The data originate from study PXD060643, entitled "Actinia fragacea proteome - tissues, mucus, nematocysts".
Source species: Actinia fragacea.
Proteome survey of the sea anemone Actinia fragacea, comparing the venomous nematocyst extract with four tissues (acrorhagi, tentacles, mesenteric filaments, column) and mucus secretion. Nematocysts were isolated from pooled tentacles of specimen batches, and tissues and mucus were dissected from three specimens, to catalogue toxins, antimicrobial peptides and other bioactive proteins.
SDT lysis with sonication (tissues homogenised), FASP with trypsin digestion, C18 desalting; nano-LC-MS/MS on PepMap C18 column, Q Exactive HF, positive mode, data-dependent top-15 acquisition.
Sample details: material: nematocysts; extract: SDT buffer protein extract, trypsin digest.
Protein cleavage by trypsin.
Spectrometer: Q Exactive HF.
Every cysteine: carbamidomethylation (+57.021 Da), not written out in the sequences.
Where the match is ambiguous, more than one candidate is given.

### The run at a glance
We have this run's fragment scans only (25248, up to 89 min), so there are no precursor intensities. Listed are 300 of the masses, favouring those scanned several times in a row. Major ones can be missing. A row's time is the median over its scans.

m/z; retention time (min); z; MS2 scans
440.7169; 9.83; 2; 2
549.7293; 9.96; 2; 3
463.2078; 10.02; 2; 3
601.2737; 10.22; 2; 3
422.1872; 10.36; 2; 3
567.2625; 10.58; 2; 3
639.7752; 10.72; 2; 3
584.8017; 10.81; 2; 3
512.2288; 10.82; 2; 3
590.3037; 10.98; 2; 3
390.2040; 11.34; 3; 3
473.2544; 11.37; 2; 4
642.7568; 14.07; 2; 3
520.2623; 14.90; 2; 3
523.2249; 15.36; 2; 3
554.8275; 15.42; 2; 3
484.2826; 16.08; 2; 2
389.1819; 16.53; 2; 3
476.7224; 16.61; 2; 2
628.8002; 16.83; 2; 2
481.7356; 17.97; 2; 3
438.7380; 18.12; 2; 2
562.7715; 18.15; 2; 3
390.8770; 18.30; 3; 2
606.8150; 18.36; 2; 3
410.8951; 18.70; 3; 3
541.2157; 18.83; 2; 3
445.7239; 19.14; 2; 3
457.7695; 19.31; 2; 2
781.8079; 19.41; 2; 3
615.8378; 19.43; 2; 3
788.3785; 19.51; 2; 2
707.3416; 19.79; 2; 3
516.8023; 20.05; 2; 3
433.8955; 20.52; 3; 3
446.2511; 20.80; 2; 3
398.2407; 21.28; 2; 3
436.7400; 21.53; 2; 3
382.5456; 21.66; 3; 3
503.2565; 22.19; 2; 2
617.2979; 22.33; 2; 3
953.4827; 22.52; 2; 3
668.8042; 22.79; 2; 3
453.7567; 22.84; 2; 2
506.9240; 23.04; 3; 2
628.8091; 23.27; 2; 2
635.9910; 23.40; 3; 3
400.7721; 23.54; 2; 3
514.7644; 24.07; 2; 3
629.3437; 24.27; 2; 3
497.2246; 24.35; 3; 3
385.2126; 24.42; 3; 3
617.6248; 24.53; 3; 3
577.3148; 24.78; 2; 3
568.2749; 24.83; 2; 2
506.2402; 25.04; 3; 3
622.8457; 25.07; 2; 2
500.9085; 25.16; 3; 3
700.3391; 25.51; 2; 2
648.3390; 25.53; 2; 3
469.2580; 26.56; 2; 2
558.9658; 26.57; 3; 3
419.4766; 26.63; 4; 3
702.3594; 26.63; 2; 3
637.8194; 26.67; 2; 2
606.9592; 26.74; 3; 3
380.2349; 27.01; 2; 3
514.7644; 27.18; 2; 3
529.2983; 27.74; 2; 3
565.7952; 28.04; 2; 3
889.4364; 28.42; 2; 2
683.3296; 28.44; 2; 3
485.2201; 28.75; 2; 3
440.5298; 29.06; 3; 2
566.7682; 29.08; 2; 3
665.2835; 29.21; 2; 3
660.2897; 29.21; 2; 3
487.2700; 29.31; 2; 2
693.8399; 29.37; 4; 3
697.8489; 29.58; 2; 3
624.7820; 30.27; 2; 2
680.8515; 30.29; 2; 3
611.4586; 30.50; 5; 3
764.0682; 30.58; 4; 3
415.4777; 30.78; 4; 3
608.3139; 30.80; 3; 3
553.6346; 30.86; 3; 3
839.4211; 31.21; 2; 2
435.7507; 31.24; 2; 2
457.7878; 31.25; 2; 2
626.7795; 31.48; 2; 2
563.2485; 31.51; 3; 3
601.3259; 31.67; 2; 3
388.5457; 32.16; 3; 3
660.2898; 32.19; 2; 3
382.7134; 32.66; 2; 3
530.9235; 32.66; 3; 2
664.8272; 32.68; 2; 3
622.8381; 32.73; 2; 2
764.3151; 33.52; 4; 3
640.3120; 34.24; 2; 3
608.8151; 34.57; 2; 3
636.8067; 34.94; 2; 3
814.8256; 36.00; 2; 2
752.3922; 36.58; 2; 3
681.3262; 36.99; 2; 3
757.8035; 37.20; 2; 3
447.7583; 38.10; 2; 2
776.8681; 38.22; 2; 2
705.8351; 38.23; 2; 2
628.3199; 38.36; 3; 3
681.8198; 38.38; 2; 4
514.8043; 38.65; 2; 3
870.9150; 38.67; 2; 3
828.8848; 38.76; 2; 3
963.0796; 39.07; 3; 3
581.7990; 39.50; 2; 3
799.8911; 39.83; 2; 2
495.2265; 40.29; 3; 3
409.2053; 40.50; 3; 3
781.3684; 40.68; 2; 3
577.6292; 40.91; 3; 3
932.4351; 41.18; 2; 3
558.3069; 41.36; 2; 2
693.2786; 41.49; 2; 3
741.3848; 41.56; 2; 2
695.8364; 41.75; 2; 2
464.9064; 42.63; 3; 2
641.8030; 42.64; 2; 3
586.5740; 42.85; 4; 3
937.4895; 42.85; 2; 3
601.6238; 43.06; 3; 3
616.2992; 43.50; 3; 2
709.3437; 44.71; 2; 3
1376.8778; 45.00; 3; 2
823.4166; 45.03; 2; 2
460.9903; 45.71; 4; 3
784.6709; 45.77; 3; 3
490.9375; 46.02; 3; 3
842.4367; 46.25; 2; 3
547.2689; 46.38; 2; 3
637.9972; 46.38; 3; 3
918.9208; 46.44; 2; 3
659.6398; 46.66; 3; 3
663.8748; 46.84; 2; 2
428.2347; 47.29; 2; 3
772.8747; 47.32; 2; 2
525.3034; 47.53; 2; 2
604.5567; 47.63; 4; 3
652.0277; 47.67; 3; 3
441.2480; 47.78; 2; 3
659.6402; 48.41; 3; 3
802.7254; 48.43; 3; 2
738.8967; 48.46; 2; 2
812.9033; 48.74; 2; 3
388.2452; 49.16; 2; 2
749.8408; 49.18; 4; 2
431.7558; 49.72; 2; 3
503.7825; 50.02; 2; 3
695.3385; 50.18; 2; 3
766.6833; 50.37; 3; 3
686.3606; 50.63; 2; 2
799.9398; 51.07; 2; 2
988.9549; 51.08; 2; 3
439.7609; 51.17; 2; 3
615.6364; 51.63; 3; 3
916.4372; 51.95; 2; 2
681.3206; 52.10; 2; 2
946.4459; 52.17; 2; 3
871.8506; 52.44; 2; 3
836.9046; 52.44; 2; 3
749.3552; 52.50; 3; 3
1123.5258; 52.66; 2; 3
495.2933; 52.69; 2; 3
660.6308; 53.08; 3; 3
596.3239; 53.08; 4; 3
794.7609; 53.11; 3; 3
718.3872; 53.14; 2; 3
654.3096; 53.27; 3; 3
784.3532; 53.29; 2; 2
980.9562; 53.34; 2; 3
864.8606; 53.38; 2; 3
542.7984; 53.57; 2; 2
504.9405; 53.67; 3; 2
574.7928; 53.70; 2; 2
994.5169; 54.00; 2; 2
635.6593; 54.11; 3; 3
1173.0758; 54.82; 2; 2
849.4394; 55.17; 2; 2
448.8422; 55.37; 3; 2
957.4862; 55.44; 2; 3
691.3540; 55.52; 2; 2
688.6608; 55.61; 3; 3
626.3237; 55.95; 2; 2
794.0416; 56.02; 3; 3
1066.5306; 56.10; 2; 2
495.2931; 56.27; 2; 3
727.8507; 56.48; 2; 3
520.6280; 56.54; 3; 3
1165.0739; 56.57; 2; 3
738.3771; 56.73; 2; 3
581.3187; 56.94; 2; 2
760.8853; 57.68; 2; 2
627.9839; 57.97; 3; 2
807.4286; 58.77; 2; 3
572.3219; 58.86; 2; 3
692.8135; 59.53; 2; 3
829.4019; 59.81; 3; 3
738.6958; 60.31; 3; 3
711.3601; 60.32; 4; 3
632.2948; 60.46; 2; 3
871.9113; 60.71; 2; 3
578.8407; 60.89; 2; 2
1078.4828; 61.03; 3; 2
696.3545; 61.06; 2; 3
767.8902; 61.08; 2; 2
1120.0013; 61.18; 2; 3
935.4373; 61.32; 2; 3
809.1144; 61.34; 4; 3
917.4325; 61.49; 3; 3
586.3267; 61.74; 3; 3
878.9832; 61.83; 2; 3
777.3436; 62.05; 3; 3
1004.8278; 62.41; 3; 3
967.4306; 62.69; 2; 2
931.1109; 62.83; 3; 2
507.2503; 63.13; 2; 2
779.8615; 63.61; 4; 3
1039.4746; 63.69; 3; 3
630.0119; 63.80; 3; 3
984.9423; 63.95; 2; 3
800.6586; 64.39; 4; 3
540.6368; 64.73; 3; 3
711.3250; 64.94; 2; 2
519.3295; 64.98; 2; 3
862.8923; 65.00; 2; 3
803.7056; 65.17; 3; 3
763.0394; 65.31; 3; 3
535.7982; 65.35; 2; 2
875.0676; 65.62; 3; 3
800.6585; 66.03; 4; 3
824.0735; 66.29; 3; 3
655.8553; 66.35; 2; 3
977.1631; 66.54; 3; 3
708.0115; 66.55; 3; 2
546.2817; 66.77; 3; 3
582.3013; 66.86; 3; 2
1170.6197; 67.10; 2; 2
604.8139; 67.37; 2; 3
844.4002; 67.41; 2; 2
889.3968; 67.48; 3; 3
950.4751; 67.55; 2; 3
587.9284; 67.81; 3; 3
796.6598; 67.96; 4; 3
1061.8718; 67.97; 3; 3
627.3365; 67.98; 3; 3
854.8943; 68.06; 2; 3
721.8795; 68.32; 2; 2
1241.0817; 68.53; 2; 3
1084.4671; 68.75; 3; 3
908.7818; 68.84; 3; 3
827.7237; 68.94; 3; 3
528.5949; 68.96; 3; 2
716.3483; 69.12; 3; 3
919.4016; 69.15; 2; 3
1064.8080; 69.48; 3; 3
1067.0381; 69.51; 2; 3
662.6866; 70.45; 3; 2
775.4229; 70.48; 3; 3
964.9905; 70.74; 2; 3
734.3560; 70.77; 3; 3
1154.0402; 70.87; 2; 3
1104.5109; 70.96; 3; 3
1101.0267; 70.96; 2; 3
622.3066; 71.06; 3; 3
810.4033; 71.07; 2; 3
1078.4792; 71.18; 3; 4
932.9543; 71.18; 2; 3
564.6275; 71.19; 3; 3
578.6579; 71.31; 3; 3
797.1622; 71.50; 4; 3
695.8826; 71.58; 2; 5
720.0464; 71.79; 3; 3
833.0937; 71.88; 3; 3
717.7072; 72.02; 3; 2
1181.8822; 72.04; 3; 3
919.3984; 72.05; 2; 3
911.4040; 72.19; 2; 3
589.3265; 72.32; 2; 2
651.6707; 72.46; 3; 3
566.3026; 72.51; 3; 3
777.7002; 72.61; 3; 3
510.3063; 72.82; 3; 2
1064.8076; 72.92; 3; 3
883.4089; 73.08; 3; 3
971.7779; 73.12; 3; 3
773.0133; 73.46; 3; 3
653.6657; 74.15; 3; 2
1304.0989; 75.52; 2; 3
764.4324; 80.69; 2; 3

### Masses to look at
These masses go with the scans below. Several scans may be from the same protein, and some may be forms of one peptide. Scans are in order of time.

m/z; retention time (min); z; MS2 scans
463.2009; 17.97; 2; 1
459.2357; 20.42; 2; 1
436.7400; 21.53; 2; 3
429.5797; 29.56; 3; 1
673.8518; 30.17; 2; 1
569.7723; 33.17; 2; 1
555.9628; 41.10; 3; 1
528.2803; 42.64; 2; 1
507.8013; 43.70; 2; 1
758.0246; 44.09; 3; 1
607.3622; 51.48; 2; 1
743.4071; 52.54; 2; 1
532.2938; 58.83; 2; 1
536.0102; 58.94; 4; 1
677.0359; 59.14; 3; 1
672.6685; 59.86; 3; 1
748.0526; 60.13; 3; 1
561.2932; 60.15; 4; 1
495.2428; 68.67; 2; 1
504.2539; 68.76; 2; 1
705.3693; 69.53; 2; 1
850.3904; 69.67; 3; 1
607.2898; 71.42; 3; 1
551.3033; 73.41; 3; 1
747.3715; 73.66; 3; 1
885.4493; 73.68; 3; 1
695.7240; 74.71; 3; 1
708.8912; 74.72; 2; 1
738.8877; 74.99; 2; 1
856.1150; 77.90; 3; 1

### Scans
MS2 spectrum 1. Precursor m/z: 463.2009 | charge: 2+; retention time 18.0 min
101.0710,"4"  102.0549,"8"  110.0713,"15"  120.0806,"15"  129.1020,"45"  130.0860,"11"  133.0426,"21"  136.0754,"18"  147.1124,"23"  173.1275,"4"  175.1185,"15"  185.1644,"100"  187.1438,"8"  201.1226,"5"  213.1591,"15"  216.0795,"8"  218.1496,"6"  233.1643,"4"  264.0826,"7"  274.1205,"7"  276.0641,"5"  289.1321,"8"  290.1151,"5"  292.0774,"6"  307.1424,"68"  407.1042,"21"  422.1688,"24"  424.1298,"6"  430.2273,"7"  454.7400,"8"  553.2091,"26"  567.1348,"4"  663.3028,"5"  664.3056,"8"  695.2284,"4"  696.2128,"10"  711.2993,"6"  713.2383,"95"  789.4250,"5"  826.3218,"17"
Peak labels: y1 +K at 147.11, y2 +C at 307.14, y3 +D at 422.17, y4 +M at 553.21, y5 +C at 713.24, y6 +I at 826.32, b2 +VI at 213.16, y1-H2O at 129.10, y1-NH3 at 130.09, y2-H2O at 289.13, y2-NH3 at 290.12, y5-H2O at 695.23, y5-NH3 at 696.21, a2 at 185.16, CM-CO internal at 264.08, IC internal at 274.12, DC internal at 276.06, CM internal at 292.08, CMD internal at 407.10, CMDC internal at 567.13, immonium C(cam) at 133.04
Sequences that fit:
* VICMDCK	0.99
Source protein: Succinate--CoA ligase [ADP-forming] subunit beta, mitochondrial (LOC116286396, A0A6P8GWZ0, Actinia tenebrosa)

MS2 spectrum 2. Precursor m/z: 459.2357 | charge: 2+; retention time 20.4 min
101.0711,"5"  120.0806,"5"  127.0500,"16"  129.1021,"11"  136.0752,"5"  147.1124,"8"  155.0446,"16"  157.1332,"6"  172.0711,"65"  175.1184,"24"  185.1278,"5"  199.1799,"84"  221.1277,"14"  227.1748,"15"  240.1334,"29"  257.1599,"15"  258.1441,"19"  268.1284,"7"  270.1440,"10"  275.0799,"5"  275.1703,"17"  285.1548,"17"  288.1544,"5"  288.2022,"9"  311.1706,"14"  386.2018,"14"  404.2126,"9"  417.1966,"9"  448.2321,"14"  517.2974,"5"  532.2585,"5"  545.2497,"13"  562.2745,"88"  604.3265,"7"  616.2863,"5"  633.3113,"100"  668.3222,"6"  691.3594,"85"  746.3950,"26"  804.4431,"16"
Peak labels: y1 +R at 175.12, y2 +I at 288.20, y3 +C at 448.23, y4 +N at 562.27, y5 +A at 633.31, y6 +L at 746.40, b2 +GN at 172.07, b3 +L at 285.15, y4-NH3 at 545.25, y5-NH3 at 616.29, b2-NH3 at 155.04, b3-NH3 at 268.13, a3 at 257.16, LA-CO internal at 157.13, LA internal at 185.13, NC internal at 275.08
Sequences that fit:
* GNLANCIR	0.99
Source protein: ADP/ATP translocase (LOC116294648, A0A6P8HZN9, Actinia tenebrosa)

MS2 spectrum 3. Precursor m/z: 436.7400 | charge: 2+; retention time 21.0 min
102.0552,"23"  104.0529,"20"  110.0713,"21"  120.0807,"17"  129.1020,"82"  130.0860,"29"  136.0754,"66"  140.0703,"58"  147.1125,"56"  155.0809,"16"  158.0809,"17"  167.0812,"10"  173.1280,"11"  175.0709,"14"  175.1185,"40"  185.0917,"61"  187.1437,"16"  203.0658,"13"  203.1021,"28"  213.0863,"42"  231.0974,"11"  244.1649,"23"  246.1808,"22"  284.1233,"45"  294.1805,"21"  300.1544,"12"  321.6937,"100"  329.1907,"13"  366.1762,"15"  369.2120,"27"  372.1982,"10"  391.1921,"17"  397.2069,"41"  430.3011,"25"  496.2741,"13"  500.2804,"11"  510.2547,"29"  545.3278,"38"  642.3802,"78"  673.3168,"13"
Peak labels: y1 +K at 147.11, y2 +V at 246.18, y4 +AI at 430.30, y5 +D at 545.33, y6 +P at 642.38, y6++ at 321.69, b2 +ET at 231.10, y1-H2O at 129.10, y1-NH3 at 130.09, b2-H2O at 213.09, a1 at 102.06, a2 at 203.10, a3 at 300.15, PDA internal at 284.12, PDAI internal at 397.21, PDAIV internal at 496.27
Sequences that fit:
* ETPDAIVK	0.99
Source protein: Succinate--CoA ligase [ADP-forming] subunit beta, mitochondrial (LOC116286396, A0A6P8GWZ0, Actinia tenebrosa)

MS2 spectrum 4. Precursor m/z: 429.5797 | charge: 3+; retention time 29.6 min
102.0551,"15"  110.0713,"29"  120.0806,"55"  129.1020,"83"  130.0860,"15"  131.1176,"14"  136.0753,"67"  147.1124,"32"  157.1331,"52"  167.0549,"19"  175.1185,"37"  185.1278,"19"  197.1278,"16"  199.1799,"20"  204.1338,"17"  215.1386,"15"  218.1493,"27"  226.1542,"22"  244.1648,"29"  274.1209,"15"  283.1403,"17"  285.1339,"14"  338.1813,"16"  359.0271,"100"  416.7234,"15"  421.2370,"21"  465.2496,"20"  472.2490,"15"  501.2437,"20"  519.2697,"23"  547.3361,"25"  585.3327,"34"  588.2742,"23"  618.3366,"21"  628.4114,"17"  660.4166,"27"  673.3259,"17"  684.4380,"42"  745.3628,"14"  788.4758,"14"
Peak labels: y1 +K at 147.11, y2 +P at 244.16, y4 +FR at 547.34, y5 +L at 660.42, y6 +Q at 788.48, b2 +LA at 185.13, y1-H2O at 129.10, y1-NH3 at 130.09, y2-H2O at 226.15, a2 at 157.13, immonium E at 102.06, immonium F at 120.08
Sequences that fit:
* LAENAQLFRPK	0.99
Source protein: Serine hydroxymethyltransferase (LOC116294984, A0A6P8HQA2, Actinia tenebrosa)

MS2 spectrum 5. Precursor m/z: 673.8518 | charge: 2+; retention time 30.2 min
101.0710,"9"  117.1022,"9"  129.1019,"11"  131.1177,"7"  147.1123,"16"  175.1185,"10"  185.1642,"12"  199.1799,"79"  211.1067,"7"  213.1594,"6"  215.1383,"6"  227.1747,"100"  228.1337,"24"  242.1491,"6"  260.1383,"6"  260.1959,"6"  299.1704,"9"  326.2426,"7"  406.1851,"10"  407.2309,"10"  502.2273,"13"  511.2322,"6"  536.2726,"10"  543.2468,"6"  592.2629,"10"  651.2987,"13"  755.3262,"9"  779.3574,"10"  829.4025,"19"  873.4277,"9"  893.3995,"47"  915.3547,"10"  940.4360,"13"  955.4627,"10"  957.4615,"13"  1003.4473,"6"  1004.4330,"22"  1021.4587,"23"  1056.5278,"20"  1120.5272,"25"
Peak labels: y1 +K at 147.11, y2 +L at 260.20, y3 +M(ox) at 407.23, y4 +E at 536.27, y5 +D at 651.30, y6 +Q at 779.36, y7 +N at 893.40, y8 +Q at 1021.46, y8++ at 511.23, y9 +V at 1120.53, b2 +LL at 227.17, b3 +V at 326.24, y1-H2O at 129.10, y7-CH4SO at 829.40, y8-CH4SO at 957.46, y8-H2O at 1003.45, y8-NH3 at 1004.43, y8-H2O++ at 502.23, y9-CH4SO at 1056.53, a2 at 199.18, LV-CO internal at 185.16, LV internal at 213.16, VQ internal at 228.13, immonium Q at 101.07
Sequences that fit:
* LLVQNQDEM(ox)LK	0.99
Source protein: ADP/ATP translocase (LOC116294648, A0A6P8HZN9, Actinia tenebrosa)

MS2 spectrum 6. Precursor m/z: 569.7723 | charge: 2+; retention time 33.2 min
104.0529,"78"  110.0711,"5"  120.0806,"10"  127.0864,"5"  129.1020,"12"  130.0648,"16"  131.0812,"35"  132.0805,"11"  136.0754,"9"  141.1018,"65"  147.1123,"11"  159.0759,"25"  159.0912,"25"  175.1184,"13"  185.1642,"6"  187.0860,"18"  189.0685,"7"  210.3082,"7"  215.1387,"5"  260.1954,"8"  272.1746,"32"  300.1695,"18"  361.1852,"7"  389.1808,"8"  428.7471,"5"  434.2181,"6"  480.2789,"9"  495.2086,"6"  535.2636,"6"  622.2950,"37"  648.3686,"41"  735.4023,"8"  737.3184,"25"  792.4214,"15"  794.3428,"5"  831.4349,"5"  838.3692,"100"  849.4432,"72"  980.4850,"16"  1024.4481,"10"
Peak labels: y1 +R at 175.12, y3 +CV at 434.22, y4 +T at 535.26, y5 +S at 622.30, y6 +D at 737.32, y7 +T at 838.37, y8 +W at 1024.45, b2 +LW at 300.17, a2 at 272.17, immonium W at 159.09
Sequences that fit:
* LWTDSTCVR picked at isotope +1	0.99
Source protein: Metalloendopeptidase (LOC116290999, A0A6P8HE49, Actinia tenebrosa)

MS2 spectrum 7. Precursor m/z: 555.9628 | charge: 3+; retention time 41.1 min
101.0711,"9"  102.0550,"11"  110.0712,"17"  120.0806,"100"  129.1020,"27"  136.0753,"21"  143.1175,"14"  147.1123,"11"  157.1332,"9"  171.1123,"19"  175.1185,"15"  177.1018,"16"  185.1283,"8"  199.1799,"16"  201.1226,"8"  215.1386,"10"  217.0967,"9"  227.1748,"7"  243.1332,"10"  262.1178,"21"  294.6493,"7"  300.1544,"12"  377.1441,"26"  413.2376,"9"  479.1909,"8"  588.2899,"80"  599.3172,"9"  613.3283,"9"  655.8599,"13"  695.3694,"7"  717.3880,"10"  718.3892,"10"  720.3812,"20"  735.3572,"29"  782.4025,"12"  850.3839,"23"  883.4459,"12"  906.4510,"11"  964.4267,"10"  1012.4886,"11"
Peak labels: y1 +K at 147.11, y6 at 695.37, y7 +S at 782.40, y8 +T at 883.45, y9 +E at 1012.49, b2 +LG at 171.11, b4 +LE at 413.24, y1-H2O at 129.10, a2 at 143.12, GLE internal at 300.15, immonium Q at 101.07, immonium E at 102.06, immonium F at 120.08
Sequences that fit:
* LGLEIQETSGTDFKK	0.99
Source protein: Serine hydroxymethyltransferase (LOC116294984, A0A6P8HQA2, Actinia tenebrosa)

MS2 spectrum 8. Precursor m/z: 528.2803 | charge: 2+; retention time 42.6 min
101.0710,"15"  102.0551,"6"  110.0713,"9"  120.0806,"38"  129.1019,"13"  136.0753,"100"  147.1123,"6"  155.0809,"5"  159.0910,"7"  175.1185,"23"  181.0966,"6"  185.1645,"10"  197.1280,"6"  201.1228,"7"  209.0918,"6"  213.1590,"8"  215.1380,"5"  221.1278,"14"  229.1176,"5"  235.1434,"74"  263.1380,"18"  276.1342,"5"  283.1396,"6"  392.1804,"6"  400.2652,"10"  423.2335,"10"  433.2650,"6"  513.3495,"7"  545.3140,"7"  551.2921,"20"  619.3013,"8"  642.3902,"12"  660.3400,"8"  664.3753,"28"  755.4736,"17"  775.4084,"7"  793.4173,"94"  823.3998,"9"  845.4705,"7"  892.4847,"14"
Peak labels: y1 +R at 175.12, y3 +FT at 423.23, y4 +Q at 551.29, y5 +I at 664.38, y6 +E at 793.42, y7 +V at 892.48, b2 +YV at 263.14, b3 +E at 392.18, y6-H2O at 775.41, a2 at 235.14, VE-CO internal at 201.12, VE internal at 229.12, QF internal at 276.13, immonium Q at 101.07, immonium E at 102.06, immonium F at 120.08, immonium Y at 136.08
Sequences that fit:
* YVEIQFTR	0.99
Source protein: Unconventional myosin-Ie-like isoform X1 (LOC116292178, A0A6P8HFW3, Actinia tenebrosa)

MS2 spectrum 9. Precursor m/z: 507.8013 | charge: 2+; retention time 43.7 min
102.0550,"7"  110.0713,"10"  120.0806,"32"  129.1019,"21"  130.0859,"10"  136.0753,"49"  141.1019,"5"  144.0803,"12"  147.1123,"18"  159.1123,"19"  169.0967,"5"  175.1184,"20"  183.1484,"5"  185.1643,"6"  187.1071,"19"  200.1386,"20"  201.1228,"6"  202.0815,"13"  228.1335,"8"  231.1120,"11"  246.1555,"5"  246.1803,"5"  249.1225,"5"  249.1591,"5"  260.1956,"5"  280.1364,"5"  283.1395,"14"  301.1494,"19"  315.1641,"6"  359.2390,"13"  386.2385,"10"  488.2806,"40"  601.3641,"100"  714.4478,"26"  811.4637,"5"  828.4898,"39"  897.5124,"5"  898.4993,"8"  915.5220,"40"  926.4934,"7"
Peak labels: y1 +R at 175.12, y2 +A at 246.16, y3 +L at 359.24, y4 +E at 488.28, y5 +I at 601.36, y6 +I at 714.45, y7 +N at 828.49, y8 +S at 915.52, b2 +VS at 187.11, b3 +N at 301.15, y7-NH3 at 811.46, y8-H2O at 897.51, y8-NH3 at 898.50, b2-H2O at 169.10, b3-H2O at 283.14, a2 at 159.11, NI-CO internal at 200.14, SN internal at 202.08, NI internal at 228.13, SNI internal at 315.16, immonium E at 102.06
Sequences that fit:
* VSNIIELAR	0.99
Source protein: Succinate--CoA ligase [ADP-forming] subunit beta, mitochondrial (LOC116286396, A0A6P8GWZ0, Actinia tenebrosa)

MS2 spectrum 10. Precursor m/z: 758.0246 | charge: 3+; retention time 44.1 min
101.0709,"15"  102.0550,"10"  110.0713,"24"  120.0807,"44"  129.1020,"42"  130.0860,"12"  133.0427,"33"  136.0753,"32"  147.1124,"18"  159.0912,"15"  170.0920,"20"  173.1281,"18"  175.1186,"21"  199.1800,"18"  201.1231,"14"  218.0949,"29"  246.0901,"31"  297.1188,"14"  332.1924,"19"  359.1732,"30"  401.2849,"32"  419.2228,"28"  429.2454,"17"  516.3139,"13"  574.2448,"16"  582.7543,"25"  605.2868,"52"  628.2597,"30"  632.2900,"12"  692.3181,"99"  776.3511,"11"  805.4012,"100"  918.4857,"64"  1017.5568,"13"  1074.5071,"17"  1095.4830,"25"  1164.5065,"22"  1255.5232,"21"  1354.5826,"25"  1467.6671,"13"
Peak labels: y1 +K at 147.11, y4 +GAG at 332.19, y5 +S at 419.22, y7 +GE at 605.29, y8 +S at 692.32, y9 +I at 805.40, y10 +I at 918.49, y11 +V at 1017.56, b2 +NM at 246.09, b3 +L at 359.17, b9 at 1095.48, b10 +C at 1255.52, b10++ at 628.26, b11 +V at 1354.58, b12 +I at 1467.67, y1-H2O at 129.10, y1-NH3 at 130.09, a2 at 218.09, IS-CO internal at 173.13, IS internal at 201.12, immonium Q at 101.07, immonium E at 102.06, immonium H at 110.07, immonium C(cam) at 133.04
Sequences that fit:
* NMLIDHENQCVIISGESGAGK	0.99
Source protein: Unconventional myosin-Ie-like isoform X1 (LOC116292178, A0A6P8HFW3, Actinia tenebrosa)

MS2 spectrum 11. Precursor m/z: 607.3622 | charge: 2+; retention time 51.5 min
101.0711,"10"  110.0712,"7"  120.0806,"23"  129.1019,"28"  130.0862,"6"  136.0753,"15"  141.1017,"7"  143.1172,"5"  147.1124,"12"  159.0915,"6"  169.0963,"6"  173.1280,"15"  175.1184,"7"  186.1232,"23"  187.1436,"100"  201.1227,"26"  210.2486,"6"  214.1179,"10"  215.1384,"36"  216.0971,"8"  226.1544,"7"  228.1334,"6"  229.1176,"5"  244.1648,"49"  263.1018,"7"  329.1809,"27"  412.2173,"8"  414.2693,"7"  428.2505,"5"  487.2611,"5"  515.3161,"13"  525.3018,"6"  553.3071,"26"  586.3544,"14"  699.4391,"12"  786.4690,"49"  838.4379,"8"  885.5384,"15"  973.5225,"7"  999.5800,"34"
Peak labels: y1 +K at 147.11, y2 +P at 244.16, y4 +GL at 414.27, y5 +T at 515.32, y6 +A at 586.35, y7 +I at 699.44, y8 +S at 786.47, y9 +V at 885.54, y10 +N at 999.58, b2 +TL at 215.14, b3 +N at 329.18, b4 +V at 428.25, y1-H2O at 129.10, y1-NH3 at 130.09, y2-H2O at 226.15, a2 at 187.14, SI-CO internal at 173.13, NV-CO internal at 186.12, SI internal at 201.12, NV internal at 214.12, LN internal at 228.13
Sequences that fit:
* TLNVSIATGLPK	0.99
Source protein: Unconventional myosin-Ie-like isoform X1 (LOC116292178, A0A6P8HFW3, Actinia tenebrosa)

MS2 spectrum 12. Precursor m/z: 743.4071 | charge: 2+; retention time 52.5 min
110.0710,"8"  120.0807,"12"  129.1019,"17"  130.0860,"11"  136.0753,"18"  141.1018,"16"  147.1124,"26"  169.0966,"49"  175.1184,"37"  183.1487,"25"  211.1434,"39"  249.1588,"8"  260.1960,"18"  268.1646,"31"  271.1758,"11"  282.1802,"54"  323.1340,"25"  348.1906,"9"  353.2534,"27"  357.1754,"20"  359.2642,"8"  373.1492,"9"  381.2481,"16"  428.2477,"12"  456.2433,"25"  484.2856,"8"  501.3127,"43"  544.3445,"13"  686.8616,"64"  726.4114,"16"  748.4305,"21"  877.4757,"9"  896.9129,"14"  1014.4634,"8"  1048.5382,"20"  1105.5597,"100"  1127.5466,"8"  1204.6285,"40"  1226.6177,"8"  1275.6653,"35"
Peak labels: y1 +K at 147.11, y2 +I at 260.20, y3 +V at 359.26, y5 +GQ at 544.34, y7 +GF at 748.43, y8 +E at 877.48, y10 +GN at 1048.54, y11 +G at 1105.56, y12 +V at 1204.63, y13 +A at 1275.67, y14++ +P at 686.86, b2 +LP at 211.14, b3 +A at 282.18, b4 +V at 381.25, b12 at 1127.55, b13 +V at 1226.62, y1-H2O at 129.10, y1-NH3 at 130.09, a2 at 183.15, a4 at 353.25, PA-CO internal at 141.10, PA internal at 169.10, PAV internal at 268.16, immonium F at 120.08
Sequences that fit:
* LPAVGGNEGFGQVIK	0.99
Source protein: Enoyl-[acyl-carrier-protein] reductase, mitochondrial (LOC116288041, A0A6P8H2I7, Actinia tenebrosa)

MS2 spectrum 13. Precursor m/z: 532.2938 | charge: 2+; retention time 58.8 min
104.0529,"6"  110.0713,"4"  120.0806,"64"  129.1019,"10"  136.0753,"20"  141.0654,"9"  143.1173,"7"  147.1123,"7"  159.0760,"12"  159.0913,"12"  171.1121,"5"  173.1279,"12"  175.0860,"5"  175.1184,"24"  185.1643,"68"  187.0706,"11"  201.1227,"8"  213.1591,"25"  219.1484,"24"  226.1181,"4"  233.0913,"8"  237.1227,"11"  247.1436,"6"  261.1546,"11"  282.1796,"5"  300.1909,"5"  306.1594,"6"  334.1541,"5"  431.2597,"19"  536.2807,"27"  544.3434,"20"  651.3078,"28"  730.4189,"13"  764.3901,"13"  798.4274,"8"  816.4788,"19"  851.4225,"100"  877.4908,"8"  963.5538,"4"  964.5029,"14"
Peak labels: y1 +R at 175.12, y4 +FVD at 536.28, y5 +D at 651.31, y6 +L at 764.39, y7 +S at 851.42, y8 +L at 964.50, b2 +VL at 213.16, b3 +S at 300.19, b3-H2O at 282.18, a2 at 185.16, LS-CO internal at 173.13, LS internal at 201.12, FV-CO internal at 219.15, FV internal at 247.14, immonium F at 120.08
Sequences that fit:
* VLSLDFVDR	0.99
Source protein: Enoyl-[acyl-carrier-protein] reductase, mitochondrial (LOC116288041, A0A6P8H2I7, Actinia tenebrosa)

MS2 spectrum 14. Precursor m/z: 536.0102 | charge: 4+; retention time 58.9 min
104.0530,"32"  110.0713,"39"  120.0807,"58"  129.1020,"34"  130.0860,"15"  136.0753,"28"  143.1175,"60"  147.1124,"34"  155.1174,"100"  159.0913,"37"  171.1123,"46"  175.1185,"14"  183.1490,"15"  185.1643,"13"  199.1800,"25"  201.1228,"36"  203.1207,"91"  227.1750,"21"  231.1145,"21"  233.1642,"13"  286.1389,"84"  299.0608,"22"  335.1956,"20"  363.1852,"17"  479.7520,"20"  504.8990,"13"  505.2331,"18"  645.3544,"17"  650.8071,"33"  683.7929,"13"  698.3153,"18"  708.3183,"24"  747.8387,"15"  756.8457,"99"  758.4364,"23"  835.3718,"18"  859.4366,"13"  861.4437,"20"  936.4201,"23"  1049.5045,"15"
Peak labels: y1 +K at 147.11, y3 +TD at 363.19, y6 +GFM at 698.32, y7 +H at 835.37, y8 +T at 936.42, y9 +L at 1049.50, y12++ +GGH at 650.81, y13++ +D at 708.32, y14++ +P at 756.85, y14+++ at 504.90, b2 +VM at 231.11, y1-H2O at 129.10, y1-NH3 at 130.09, y14-H2O++ at 747.84, a2 at 203.12, GL-CO internal at 143.12, GL internal at 171.11, GLD internal at 286.14, immonium M at 104.05, immonium H at 110.07, immonium F at 120.08, y14+++ isotope at 505.23
Sequences that fit:
* VMGLDLPDGGHLTHGFMTDK	0.99
Source protein: Serine hydroxymethyltransferase (LOC116294984, A0A6P8HQA2, Actinia tenebrosa)

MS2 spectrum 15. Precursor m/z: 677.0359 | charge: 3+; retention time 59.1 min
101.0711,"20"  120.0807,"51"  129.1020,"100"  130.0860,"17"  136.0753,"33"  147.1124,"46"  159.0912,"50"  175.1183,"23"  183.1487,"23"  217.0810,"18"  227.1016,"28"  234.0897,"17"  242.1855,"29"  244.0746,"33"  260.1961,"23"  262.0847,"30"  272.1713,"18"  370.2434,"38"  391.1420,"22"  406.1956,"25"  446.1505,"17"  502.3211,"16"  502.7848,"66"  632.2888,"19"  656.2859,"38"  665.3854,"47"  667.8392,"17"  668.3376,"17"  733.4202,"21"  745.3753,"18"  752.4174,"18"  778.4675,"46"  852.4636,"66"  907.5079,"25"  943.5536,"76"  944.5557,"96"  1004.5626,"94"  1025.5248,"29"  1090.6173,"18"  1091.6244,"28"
Peak labels: y1 +K at 147.11, y2 +L at 260.20, y4 +EI at 502.32, y5 +Y at 665.39, y6 +L at 778.47, y7 +E at 907.51, y8 +P at 1004.56, y8++ at 502.78, b2 +LK at 242.19, b3 +Q at 370.24, b9 at 1025.52, y1-H2O at 129.10, y1-NH3 at 130.09, ELY internal at 406.20, SEND internal at 446.15, PELYE internal at 632.29, PLSEND internal at 656.29, PELYEI internal at 745.38, immonium Q at 101.07, immonium Y at 136.08
Sequences that fit:
* LKQPLSENDPELYEILK	0.99
Source protein: Serine hydroxymethyltransferase (LOC116294984, A0A6P8HQA2, Actinia tenebrosa)

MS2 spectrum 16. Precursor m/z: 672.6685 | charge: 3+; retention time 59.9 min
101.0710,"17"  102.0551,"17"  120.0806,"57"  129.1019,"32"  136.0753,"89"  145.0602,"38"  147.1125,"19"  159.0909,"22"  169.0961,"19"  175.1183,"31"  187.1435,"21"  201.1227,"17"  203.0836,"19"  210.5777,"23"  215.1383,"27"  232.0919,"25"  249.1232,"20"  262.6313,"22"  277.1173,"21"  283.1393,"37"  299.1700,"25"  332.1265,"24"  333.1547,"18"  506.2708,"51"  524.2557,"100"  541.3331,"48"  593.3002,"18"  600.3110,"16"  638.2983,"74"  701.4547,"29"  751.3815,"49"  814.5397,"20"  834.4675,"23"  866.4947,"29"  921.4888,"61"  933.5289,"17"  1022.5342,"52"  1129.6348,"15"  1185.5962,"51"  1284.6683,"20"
Peak labels: y1 +R at 175.12, y4 +PHD at 524.26, y4++ at 262.63, y5 +N at 638.30, y6 +L at 751.38, y8 +GL at 921.49, y9 +T at 1022.53, y10 +Y at 1185.60, y10++ at 593.30, y11 +V at 1284.67, b2 +SG at 145.06, b3 +S at 232.09, PA internal at 169.10, PAN internal at 283.14, ANF internal at 333.15, PANFAV internal at 600.31, immonium F at 120.08, immonium Y at 136.08
Sequences that fit:
* SGSPANFAVYTGLLNPHDR	0.99
Source protein: Serine hydroxymethyltransferase (LOC116294984, A0A6P8HQA2, Actinia tenebrosa)

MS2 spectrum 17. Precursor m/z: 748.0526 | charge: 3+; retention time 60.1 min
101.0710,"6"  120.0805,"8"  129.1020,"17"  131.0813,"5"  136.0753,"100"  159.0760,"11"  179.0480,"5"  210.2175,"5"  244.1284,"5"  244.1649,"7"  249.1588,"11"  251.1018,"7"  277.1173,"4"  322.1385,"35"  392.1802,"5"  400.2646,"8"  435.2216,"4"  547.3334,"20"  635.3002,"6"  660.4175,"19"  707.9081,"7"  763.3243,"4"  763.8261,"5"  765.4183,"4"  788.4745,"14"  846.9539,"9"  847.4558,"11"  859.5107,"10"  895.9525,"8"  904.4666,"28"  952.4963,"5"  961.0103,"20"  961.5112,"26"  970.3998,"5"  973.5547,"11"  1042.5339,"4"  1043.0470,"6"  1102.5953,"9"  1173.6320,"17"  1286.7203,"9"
Relative to scan 4, this peptide measures about 955.42 Da heavier. Shared peaks include that scan's y2, y4, y5 and y6.
Peak labels: y2 +PK at 244.16, y3 +R at 400.26, y4 +F at 547.33, y5 +L at 660.42, y6 +Q at 788.47, y7 +A at 859.51, y8 +N at 973.55, y9 +E at 1102.60, y10 +A at 1173.63, y11 +L at 1286.72, y12++ +K at 707.91, y13++ +D at 765.42, y14++ +Y at 846.95, y15++ +D at 904.47, y16++ +I at 961.01, y17++ +Y at 1042.53, b2 +TG at 159.08, b3 +Y at 322.14, b4 +I at 435.22, b11++ at 635.30, y1-H2O at 129.10, y15-NH3++ at 895.95, y16-NH3++ at 952.50, a2 at 131.08, DK internal at 244.13, YID internal at 392.18, immonium Q at 101.07, immonium F at 120.08, immonium Y at 136.08, y14++ isotope at 847.46, y16++ isotope at 961.51
Sequences that fit:
* TGYIDYDKLAENAQLFRPK	0.99
Source protein: Serine hydroxymethyltransferase (LOC116294984, A0A6P8HQA2, Actinia tenebrosa)

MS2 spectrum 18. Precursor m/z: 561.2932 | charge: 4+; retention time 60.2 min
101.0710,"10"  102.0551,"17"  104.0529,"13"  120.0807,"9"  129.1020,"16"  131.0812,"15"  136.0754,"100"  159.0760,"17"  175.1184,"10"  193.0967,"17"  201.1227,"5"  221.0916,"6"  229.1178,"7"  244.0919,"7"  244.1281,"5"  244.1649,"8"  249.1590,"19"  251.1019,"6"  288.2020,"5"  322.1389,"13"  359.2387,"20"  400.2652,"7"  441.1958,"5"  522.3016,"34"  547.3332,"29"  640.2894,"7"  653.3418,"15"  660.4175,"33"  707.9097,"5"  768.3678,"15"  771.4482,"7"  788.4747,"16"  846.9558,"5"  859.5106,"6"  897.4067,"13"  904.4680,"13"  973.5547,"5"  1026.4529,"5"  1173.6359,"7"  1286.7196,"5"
Same neutral mass as scan 17, at another charge and at about the same time. Recurring here: that scan's y6, y7, y8, y10, y11, y12++, y14++ and y15++.
Peak labels: y2 +PK at 244.16, y3 +R at 400.27, y4 +F at 547.33, y5 +L at 660.42, y6 +Q at 788.47, y7 +A at 859.51, y8 +N at 973.55, y10 +AE at 1173.64, y11 +L at 1286.72, y12++ +K at 707.91, y14++ +YD at 846.96, y15++ +D at 904.47, b2 +TG at 159.08, b3 +Y at 322.14, y1-H2O at 129.10, y6-NH3 at 771.45, a2 at 131.08, GY-CO internal at 193.10, ID-CO internal at 201.12, GY internal at 221.09, ID internal at 229.12, EN internal at 244.09, DK internal at 244.13, immonium Q at 101.07, immonium E at 102.06, immonium F at 120.08, immonium Y at 136.08
Sequences that fit:
* TGYIDYDKLAENAQLFRPK	0.99
Source protein: Serine hydroxymethyltransferase (LOC116294984, A0A6P8HQA2, Actinia tenebrosa)

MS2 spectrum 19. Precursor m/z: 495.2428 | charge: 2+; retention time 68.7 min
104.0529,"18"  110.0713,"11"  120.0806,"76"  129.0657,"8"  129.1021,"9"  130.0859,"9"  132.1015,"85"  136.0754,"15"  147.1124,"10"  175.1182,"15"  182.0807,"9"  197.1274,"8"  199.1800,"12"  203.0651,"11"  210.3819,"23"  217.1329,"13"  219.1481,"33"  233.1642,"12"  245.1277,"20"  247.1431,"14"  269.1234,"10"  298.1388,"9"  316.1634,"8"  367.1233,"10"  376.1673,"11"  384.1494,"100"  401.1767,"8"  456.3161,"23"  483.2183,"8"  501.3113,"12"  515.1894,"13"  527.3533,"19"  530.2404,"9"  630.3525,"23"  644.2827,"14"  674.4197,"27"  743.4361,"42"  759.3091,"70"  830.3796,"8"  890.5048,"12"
Peak labels: y1 +I at 132.10, b2 +FP at 245.13, b3 +M at 376.17, b5 +PG at 530.24, b6 +N at 644.28, b7 +D at 759.31, a2 at 217.13, PGN internal at 269.12, PGND internal at 384.15, PGNDV internal at 483.22, immonium M at 104.05, immonium F at 120.08
Sequences that fit:
* FPMPGNDVI	0.99
Source protein: Serine hydroxymethyltransferase (LOC116294984, A0A6P8HQA2, Actinia tenebrosa)

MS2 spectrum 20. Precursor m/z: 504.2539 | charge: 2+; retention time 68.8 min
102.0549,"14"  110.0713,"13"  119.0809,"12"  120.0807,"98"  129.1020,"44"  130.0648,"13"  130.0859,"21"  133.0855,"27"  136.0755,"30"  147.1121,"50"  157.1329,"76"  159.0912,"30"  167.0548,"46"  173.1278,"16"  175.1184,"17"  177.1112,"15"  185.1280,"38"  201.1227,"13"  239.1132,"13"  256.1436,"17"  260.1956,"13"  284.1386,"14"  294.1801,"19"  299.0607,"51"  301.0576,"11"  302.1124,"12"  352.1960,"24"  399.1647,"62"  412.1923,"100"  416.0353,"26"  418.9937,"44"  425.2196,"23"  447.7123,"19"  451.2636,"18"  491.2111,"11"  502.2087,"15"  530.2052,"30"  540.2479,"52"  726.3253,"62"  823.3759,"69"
Peak labels: y1 +K at 147.11, y2 +F at 294.18, y3 +M at 425.22, y4 +D at 540.25, y5 +W at 726.33, y6 +P at 823.38, y6++ at 412.19, y7++ +A at 447.71, b2 +IA at 185.13, y1-H2O at 129.10, y1-NH3 at 130.09, a2 at 157.13, PW-CO internal at 256.14, PW internal at 284.14, WD internal at 302.11, PWD internal at 399.16, PWDM internal at 530.21, immonium F at 120.08, immonium W at 159.09
Sequences that fit:
* IAPWDMFK	0.99
Source protein: Cysteine--tRNA ligase, cytoplasmic (LOC116294167, A0A6P8HY84, Actinia tenebrosa)

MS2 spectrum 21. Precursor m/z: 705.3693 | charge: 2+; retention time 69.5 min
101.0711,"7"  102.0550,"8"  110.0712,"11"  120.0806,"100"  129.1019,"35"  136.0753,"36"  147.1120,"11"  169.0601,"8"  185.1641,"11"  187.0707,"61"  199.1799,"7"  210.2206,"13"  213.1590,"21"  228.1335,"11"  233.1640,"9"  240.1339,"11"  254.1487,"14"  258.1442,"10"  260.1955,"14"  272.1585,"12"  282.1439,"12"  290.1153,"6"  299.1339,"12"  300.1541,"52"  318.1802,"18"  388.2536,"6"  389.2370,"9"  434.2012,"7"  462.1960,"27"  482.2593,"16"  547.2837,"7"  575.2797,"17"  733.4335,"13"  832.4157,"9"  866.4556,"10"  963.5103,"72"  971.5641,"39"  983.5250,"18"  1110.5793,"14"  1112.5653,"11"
Peak labels: y2 +KI at 260.20, y3 +E at 389.24, y7 at 866.46, y8 +P at 963.51, y8++ at 482.26, y9 +F at 1110.58, b2 +EG at 187.07, b3 +L at 300.15, y9-NH3++ at 547.28, b2-H2O at 169.06, b3-H2O at 282.14, a1 at 102.06, a3 at 272.16, EK-H2O internal at 240.13, EK internal at 258.14, PSN internal at 299.13, GLF internal at 318.18, PSNY internal at 462.20, PSNYI internal at 575.28, immonium F at 120.08, immonium Y at 136.08
Sequences that fit:
* EGLFPSNYIEKI	0.99
Source protein: Unconventional myosin-Ie-like isoform X1 (LOC116292178, A0A6P8HFW3, Actinia tenebrosa)

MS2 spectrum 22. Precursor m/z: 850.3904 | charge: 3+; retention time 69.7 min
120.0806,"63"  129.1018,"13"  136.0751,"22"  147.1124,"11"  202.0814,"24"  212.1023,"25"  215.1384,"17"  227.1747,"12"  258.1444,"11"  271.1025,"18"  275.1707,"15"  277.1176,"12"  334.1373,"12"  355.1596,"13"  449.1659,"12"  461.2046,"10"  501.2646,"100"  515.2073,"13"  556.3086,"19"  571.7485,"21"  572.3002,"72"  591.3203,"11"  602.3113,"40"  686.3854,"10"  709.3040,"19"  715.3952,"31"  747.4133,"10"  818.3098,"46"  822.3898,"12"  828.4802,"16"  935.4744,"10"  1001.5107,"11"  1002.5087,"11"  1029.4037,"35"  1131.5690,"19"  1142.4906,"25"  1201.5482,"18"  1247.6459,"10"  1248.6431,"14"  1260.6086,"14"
Peak labels: y1 +K at 147.11, y2 +Q at 275.17, y4 +PE at 501.26, y5 +T at 602.31, y6 +L at 715.40, y7 +L at 828.48, y10 +GDM at 1131.57, y11 +E at 1260.61, b7 at 818.31, b9 +PN at 1029.40, b9++ at 515.21, b10 +L at 1142.49, b10++ at 571.75, y1-H2O at 129.10, y2-NH3 at 258.14, PN internal at 212.10, LT internal at 215.14, LL internal at 227.17, FE internal at 277.12, FEG internal at 334.14, PEQ internal at 355.16, FEGD internal at 449.17, immonium F at 120.08, immonium Y at 136.08
Sequences that fit:
* VDHGMYDPNLFEGDMLLTPEQK	0.99
Source protein: Metalloendopeptidase (LOC116290999, A0A6P8HE49, Actinia tenebrosa)

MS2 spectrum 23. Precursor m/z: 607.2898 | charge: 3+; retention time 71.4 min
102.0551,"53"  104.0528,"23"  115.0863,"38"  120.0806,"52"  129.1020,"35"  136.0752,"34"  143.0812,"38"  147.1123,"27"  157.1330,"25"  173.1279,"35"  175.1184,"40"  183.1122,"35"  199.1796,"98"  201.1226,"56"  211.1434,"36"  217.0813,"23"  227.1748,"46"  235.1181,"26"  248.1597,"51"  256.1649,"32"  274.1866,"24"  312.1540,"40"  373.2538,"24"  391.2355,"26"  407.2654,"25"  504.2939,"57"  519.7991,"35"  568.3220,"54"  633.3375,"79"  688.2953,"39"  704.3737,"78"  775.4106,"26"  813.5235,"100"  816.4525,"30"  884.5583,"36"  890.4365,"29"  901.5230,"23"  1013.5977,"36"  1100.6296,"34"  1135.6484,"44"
Peak labels: y1 +R at 175.12, y2 +V at 274.19, y3 +V at 373.25, y4 +M at 504.29, y5 +E at 633.34, y6 +A at 704.37, y7 +A at 775.41, y8 +D at 890.44, b2 +II at 227.17, b6 at 688.30, a2 at 199.18, immonium E at 102.06, immonium M at 104.05
Sequences that fit:
* IIACDDLEDAAEMVVR	0.99
Source protein: Succinate--CoA ligase [ADP-forming] subunit beta, mitochondrial (LOC116286396, A0A6P8GWZ0, Actinia tenebrosa)

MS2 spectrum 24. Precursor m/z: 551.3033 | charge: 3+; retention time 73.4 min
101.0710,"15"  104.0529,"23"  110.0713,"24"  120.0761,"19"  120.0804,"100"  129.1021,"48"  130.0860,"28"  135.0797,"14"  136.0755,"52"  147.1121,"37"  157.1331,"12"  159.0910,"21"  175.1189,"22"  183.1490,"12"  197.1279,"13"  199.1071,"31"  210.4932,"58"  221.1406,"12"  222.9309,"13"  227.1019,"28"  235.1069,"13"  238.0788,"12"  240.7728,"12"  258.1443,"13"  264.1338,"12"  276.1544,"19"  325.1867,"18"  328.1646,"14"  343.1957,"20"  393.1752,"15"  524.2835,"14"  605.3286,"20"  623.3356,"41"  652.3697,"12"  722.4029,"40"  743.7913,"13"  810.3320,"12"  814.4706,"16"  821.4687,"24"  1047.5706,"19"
Peak labels: y1 +K at 147.11, y2 +E at 276.15, y5 +SFI at 623.34, y6 +V at 722.40, y7 +V at 821.47, y9 +PE at 1047.57, y9++ at 524.28, b3 +ITQ at 343.20, b5 +YV at 605.33, y1-H2O at 129.10, y1-NH3 at 130.09, y2-H2O at 258.14, b2-H2O at 197.13, b3-H2O at 325.19, PE-CO internal at 199.11, PE internal at 227.10, SF internal at 235.11, TQY internal at 393.18, immonium Q at 101.07, immonium F at 120.08, immonium Y at 136.08
Sequences that fit:
* ITQYVPEVVSFIEK	0.99
Source protein: Cysteine--tRNA ligase, cytoplasmic (LOC116294167, A0A6P8HY84, Actinia tenebrosa)

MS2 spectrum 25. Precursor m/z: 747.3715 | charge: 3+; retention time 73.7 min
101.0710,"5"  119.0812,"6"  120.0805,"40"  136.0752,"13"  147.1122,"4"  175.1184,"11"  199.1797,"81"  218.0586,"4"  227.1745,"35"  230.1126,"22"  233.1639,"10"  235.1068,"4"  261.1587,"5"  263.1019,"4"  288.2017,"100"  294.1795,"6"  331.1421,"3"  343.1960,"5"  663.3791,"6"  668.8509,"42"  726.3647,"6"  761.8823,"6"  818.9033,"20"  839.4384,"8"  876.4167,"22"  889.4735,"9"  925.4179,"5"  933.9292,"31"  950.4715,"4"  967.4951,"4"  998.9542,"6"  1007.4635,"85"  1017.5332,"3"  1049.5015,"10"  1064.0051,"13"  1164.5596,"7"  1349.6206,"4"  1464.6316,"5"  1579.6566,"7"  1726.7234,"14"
Peak labels: y1 +R at 175.12, y2 +L at 288.20, y5 +IFD at 663.38, y7 +PE at 889.47, y8 +Q at 1017.53, y10++ +YR at 668.85, y11++ +D at 726.36, y12++ +A at 761.88, y13++ +N at 818.90, y14++ +D at 876.42, y15++ +D at 933.93, y16++ +F at 1007.46, y17++ +L at 1064.01, b2 +LL at 227.17, y15-NH3++ at 925.42, y16-NH3++ at 998.95, a2 at 199.18, LF-CO internal at 233.16, FD-CO internal at 235.11, LF internal at 261.16, FD internal at 263.10, immonium Q at 101.07, immonium F at 120.08, immonium Y at 136.08
Sequences that fit:
* LLFDDNADYRQPEIFDLR	0.99
Source protein: Succinate--CoA ligase [ADP-forming] subunit beta, mitochondrial (LOC116286396, A0A6P8GWZ0, Actinia tenebrosa)

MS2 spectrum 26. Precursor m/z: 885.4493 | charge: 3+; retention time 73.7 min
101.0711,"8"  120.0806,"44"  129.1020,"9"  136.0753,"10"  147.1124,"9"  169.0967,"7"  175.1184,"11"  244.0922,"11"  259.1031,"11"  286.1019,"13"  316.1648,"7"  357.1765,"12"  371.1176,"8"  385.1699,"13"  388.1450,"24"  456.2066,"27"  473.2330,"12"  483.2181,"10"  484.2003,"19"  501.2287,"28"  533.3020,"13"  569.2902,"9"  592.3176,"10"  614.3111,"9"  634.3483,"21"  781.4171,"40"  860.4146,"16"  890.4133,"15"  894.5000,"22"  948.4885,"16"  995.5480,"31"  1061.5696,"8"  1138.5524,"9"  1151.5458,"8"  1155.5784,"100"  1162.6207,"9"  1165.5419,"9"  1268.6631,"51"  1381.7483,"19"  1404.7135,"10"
Peak labels: -
Sequences that fit: unknown

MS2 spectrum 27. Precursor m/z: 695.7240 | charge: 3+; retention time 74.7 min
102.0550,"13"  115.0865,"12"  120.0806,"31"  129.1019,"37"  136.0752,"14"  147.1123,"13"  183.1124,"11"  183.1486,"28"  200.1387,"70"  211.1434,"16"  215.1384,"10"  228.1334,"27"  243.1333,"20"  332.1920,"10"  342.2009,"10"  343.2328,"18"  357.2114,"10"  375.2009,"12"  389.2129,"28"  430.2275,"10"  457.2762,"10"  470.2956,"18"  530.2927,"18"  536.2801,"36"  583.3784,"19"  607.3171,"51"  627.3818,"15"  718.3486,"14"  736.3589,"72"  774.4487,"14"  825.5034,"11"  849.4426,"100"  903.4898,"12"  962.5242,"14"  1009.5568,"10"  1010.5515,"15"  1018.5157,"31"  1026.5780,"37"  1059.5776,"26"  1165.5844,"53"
Peak labels: y1 +K at 147.11, y3 +NA at 332.19, y4 +G at 389.21, y5 +F at 536.28, y6 +A at 607.32, y7 +E at 736.36, y8 +L at 849.44, y9 +L at 962.52, y10 +P at 1059.58, y10++ at 530.29, b3 +IKD at 357.21, b4 +I at 470.30, b5 +I at 583.38, b7 +LE at 825.50, b9 +SN at 1026.58, y1-H2O at 129.10, y2-H2O at 200.14, y7-H2O at 718.35, b9-NH3 at 1009.56, PL-CO internal at 183.15, PL internal at 211.14, LE-CO internal at 215.14, LE internal at 243.13, DII internal at 342.20, immonium E at 102.06, immonium F at 120.08
Sequences that fit:
* IKDIILESNPLLEAFGNAK	0.99
Source protein: Unconventional myosin-Ie-like isoform X1 (LOC116292178, A0A6P8HFW3, Actinia tenebrosa)

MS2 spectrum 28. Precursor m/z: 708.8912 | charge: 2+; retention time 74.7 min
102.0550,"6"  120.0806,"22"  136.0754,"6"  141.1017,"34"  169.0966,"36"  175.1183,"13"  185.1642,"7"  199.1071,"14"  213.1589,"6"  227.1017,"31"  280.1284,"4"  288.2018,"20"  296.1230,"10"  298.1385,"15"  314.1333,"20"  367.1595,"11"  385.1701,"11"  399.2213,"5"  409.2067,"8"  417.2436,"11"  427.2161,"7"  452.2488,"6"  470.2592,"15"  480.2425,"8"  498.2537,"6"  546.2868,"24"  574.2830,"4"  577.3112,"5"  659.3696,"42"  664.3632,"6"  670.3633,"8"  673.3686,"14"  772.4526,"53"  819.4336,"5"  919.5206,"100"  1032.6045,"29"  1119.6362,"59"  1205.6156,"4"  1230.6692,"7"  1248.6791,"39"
Peak labels: y1 +R at 175.12, y2 +L at 288.20, y3 +E at 417.24, y4 +E at 546.29, y5 +L at 659.37, y6 +L at 772.45, y7 +F at 919.52, y8 +L at 1032.60, y9 +S at 1119.64, y10 +E at 1248.68, y11++ +P at 673.37, b2 +AP at 169.10, b3 +E at 298.14, b4 +S at 385.17, b5 +L at 498.25, y10-H2O at 1230.67, y11-H2O++ at 664.36, b3-H2O at 280.13, b4-H2O at 367.16, b5-H2O at 480.24, a2 at 141.10, a5 at 470.26, PE-CO internal at 199.11, PE internal at 227.10, PES-H2O internal at 296.12, PES internal at 314.13, PESL internal at 427.22, PESLF internal at 574.28, immonium E at 102.06, immonium F at 120.08
Sequences that fit:
* APESLFLLEELR	0.99
Source protein: Unconventional myosin-Ie-like isoform X1 (LOC116292178, A0A6P8HFW3, Actinia tenebrosa)

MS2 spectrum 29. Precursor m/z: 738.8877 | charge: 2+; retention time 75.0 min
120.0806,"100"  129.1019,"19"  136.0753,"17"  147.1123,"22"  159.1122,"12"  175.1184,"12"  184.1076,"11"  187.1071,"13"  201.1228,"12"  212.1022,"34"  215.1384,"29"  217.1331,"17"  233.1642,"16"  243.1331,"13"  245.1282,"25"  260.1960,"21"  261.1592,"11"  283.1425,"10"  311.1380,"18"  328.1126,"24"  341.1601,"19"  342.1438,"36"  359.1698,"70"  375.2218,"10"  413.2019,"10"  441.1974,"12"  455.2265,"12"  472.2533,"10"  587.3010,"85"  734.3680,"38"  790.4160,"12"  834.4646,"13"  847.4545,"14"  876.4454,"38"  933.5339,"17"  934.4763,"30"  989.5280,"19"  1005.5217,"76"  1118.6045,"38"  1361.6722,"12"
Peak labels: y1 +K at 147.11, y2 +I at 260.20, y3 +D at 375.22, y5 +PD at 587.30, y6 +F at 734.37, y7 +L at 847.45, y8 +S at 934.48, y9 +A at 1005.52, y10 +I at 1118.60, b2 +NP at 212.10, b3 +F at 359.17, b4 +I at 472.25, y1-H2O at 129.10, b3-H2O at 341.16, b3-NH3 at 342.14, b4-NH3 at 455.23, a2 at 184.11, SL internal at 201.12, PF-CO internal at 217.13, FI-CO internal at 233.16, PF internal at 245.13, FI internal at 261.16, PDD internal at 328.11, PDDI internal at 441.20, immonium F at 120.08
Sequences that fit:
* NPFIASLFPDDIK	0.99
Source protein: Unconventional myosin-Ie-like isoform X1 (LOC116292178, A0A6P8HFW3, Actinia tenebrosa)

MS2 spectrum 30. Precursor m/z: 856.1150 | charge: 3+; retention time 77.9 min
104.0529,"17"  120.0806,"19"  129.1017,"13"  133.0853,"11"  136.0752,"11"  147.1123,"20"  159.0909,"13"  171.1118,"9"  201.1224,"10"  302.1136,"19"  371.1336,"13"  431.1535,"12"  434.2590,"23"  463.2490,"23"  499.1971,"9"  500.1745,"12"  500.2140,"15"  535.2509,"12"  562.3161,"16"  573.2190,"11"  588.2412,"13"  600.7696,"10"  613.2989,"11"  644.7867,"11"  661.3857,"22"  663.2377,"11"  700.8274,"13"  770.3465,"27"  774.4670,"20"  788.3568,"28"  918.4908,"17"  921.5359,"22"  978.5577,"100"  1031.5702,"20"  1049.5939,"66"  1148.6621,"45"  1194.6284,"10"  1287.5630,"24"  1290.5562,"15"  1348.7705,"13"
Peak labels: y1 +K at 147.11, y4 +SSL at 434.26, y5 +Q at 562.32, y6 +V at 661.39, y7 +L at 774.47, y8 +F at 921.54, y9 +G at 978.56, y10 +A at 1049.59, y11 +V at 1148.66, y13 +SI at 1348.77, b6 at 588.24, b8 +SL at 788.36, y1-H2O at 129.10, b5-H2O at 499.20, b8-H2O at 770.35, b13-H2O at 1287.56, VA internal at 171.11, SL internal at 201.12, immonium M at 104.05, immonium F at 120.08
Sequences that fit:
* EGVCAASLPTTMSIVAGFLVQSSLK	0.99
Source protein: Ubiquitin-like modifier-activating enzyme 5 (LOC116299809, A0A6P8I8J4, Actinia tenebrosa)

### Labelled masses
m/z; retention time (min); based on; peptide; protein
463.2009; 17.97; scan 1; VICMDCK; Succinate--CoA ligase [ADP-forming] subunit beta, mitochondrial (A0A6P8GWZ0)
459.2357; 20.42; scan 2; GNLANCIR; ADP/ATP translocase (A0A6P8HZN9)
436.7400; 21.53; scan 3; ETPDAIVK; Succinate--CoA ligase [ADP-forming] subunit beta, mitochondrial (A0A6P8GWZ0)
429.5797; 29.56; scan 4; LAENAQLFRPK; Serine hydroxymethyltransferase (A0A6P8HQA2)
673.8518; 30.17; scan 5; LLVQNQDEM(ox)LK; ADP/ATP translocase (A0A6P8HZN9)
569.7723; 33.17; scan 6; LWTDSTCVR picked at isotope +1; Metalloendopeptidase (A0A6P8HE49)
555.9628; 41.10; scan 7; LGLEIQETSGTDFKK; Serine hydroxymethyltransferase (A0A6P8HQA2)
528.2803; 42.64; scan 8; YVEIQFTR; Unconventional myosin-Ie-like isoform X1 (A0A6P8HFW3)
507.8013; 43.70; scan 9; VSNIIELAR; Succinate--CoA ligase [ADP-forming] subunit beta, mitochondrial (A0A6P8GWZ0)
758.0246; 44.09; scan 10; NMLIDHENQCVIISGESGAGK; Unconventional myosin-Ie-like isoform X1 (A0A6P8HFW3)
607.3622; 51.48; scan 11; TLNVSIATGLPK; Unconventional myosin-Ie-like isoform X1 (A0A6P8HFW3)
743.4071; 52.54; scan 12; LPAVGGNEGFGQVIK; Enoyl-[acyl-carrier-protein] reductase, mitochondrial (A0A6P8H2I7)
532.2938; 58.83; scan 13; VLSLDFVDR; Enoyl-[acyl-carrier-protein] reductase, mitochondrial (A0A6P8H2I7)
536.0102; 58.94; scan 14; VMGLDLPDGGHLTHGFMTDK; Serine hydroxymethyltransferase (A0A6P8HQA2)
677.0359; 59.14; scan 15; LKQPLSENDPELYEILK; Serine hydroxymethyltransferase (A0A6P8HQA2)
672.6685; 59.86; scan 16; SGSPANFAVYTGLLNPHDR; Serine hydroxymethyltransferase (A0A6P8HQA2)
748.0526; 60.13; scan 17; TGYIDYDKLAENAQLFRPK; Serine hydroxymethyltransferase (A0A6P8HQA2)
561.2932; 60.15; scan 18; TGYIDYDKLAENAQLFRPK; Serine hydroxymethyltransferase (A0A6P8HQA2)
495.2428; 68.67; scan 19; FPMPGNDVI; Serine hydroxymethyltransferase (A0A6P8HQA2)
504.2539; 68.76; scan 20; IAPWDMFK; Cysteine--tRNA ligase, cytoplasmic (A0A6P8HY84)
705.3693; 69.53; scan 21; EGLFPSNYIEKI; Unconventional myosin-Ie-like isoform X1 (A0A6P8HFW3)
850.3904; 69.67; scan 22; VDHGMYDPNLFEGDMLLTPEQK; Metalloendopeptidase (A0A6P8HE49)
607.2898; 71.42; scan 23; IIACDDLEDAAEMVVR; Succinate--CoA ligase [ADP-forming] subunit beta, mitochondrial (A0A6P8GWZ0)
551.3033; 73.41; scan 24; ITQYVPEVVSFIEK; Cysteine--tRNA ligase, cytoplasmic (A0A6P8HY84)
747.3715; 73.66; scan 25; LLFDDNADYRQPEIFDLR; Succinate--CoA ligase [ADP-forming] subunit beta, mitochondrial (A0A6P8GWZ0)
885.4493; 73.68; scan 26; unknown; -
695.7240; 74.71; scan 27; IKDIILESNPLLEAFGNAK; Unconventional myosin-Ie-like isoform X1 (A0A6P8HFW3)
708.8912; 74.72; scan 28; APESLFLLEELR; Unconventional myosin-Ie-like isoform X1 (A0A6P8HFW3)
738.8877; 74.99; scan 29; NPFIASLFPDDIK; Unconventional myosin-Ie-like isoform X1 (A0A6P8HFW3)
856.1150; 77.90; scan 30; EGVCAASLPTTMSIVAGFLVQSSLK; Ubiquitin-like modifier-activating enzyme 5 (A0A6P8I8J4)

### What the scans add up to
- Scans 1, 3, 9, 23 and 25: 5 peptides of Succinate--CoA ligase [ADP-forming] subunit beta, mitochondrial (LOC116286396, A0A6P8GWZ0, Actinia tenebrosa). These scans cover residues 190-197, 260-284 and 419-443 of its 455 residues.
- Scans 2 and 5: 2 peptides of ADP/ATP translocase (LOC116294648, A0A6P8HZN9, Actinia tenebrosa). These scans cover residues 35-45 and 75-82 of its 304 residues.
- Scans 4, 7, 14, 15, 16, 17, 18 and 19: 7 peptides of Serine hydroxymethyltransferase (LOC116294984, A0A6P8HQA2, Actinia tenebrosa). These scans cover residues 15-31, 112-150, 171-189, 423-437 and 465-473 of its 473 residues.
- Scans 6 and 22: 2 peptides of Metalloendopeptidase (LOC116290999, A0A6P8HE49, Actinia tenebrosa). These scans cover residues 16-37 and 84-92 of its 347 residues.
- Scans 8, 10, 11, 21, 27, 28 and 29: 7 peptides of Unconventional myosin-Ie-like isoform X1 (LOC116292178, A0A6P8HFW3, Actinia tenebrosa). These scans cover residues 95-115, 139-157, 170-177, 535-547, 676-687, 908-919 and 1839-1850 of its 1850 residues.
- Scans 12 and 13: 2 peptides of Enoyl-[acyl-carrier-protein] reductase, mitochondrial (LOC116288041, A0A6P8H2I7, Actinia tenebrosa). These scans cover residues 57-65 and 100-114 of its 378 residues.
- Scans 20 and 24: 2 peptides of Cysteine--tRNA ligase, cytoplasmic (LOC116294167, A0A6P8HY84, Actinia tenebrosa). These scans cover residues 269-282 and 711-718 of its 779 residues.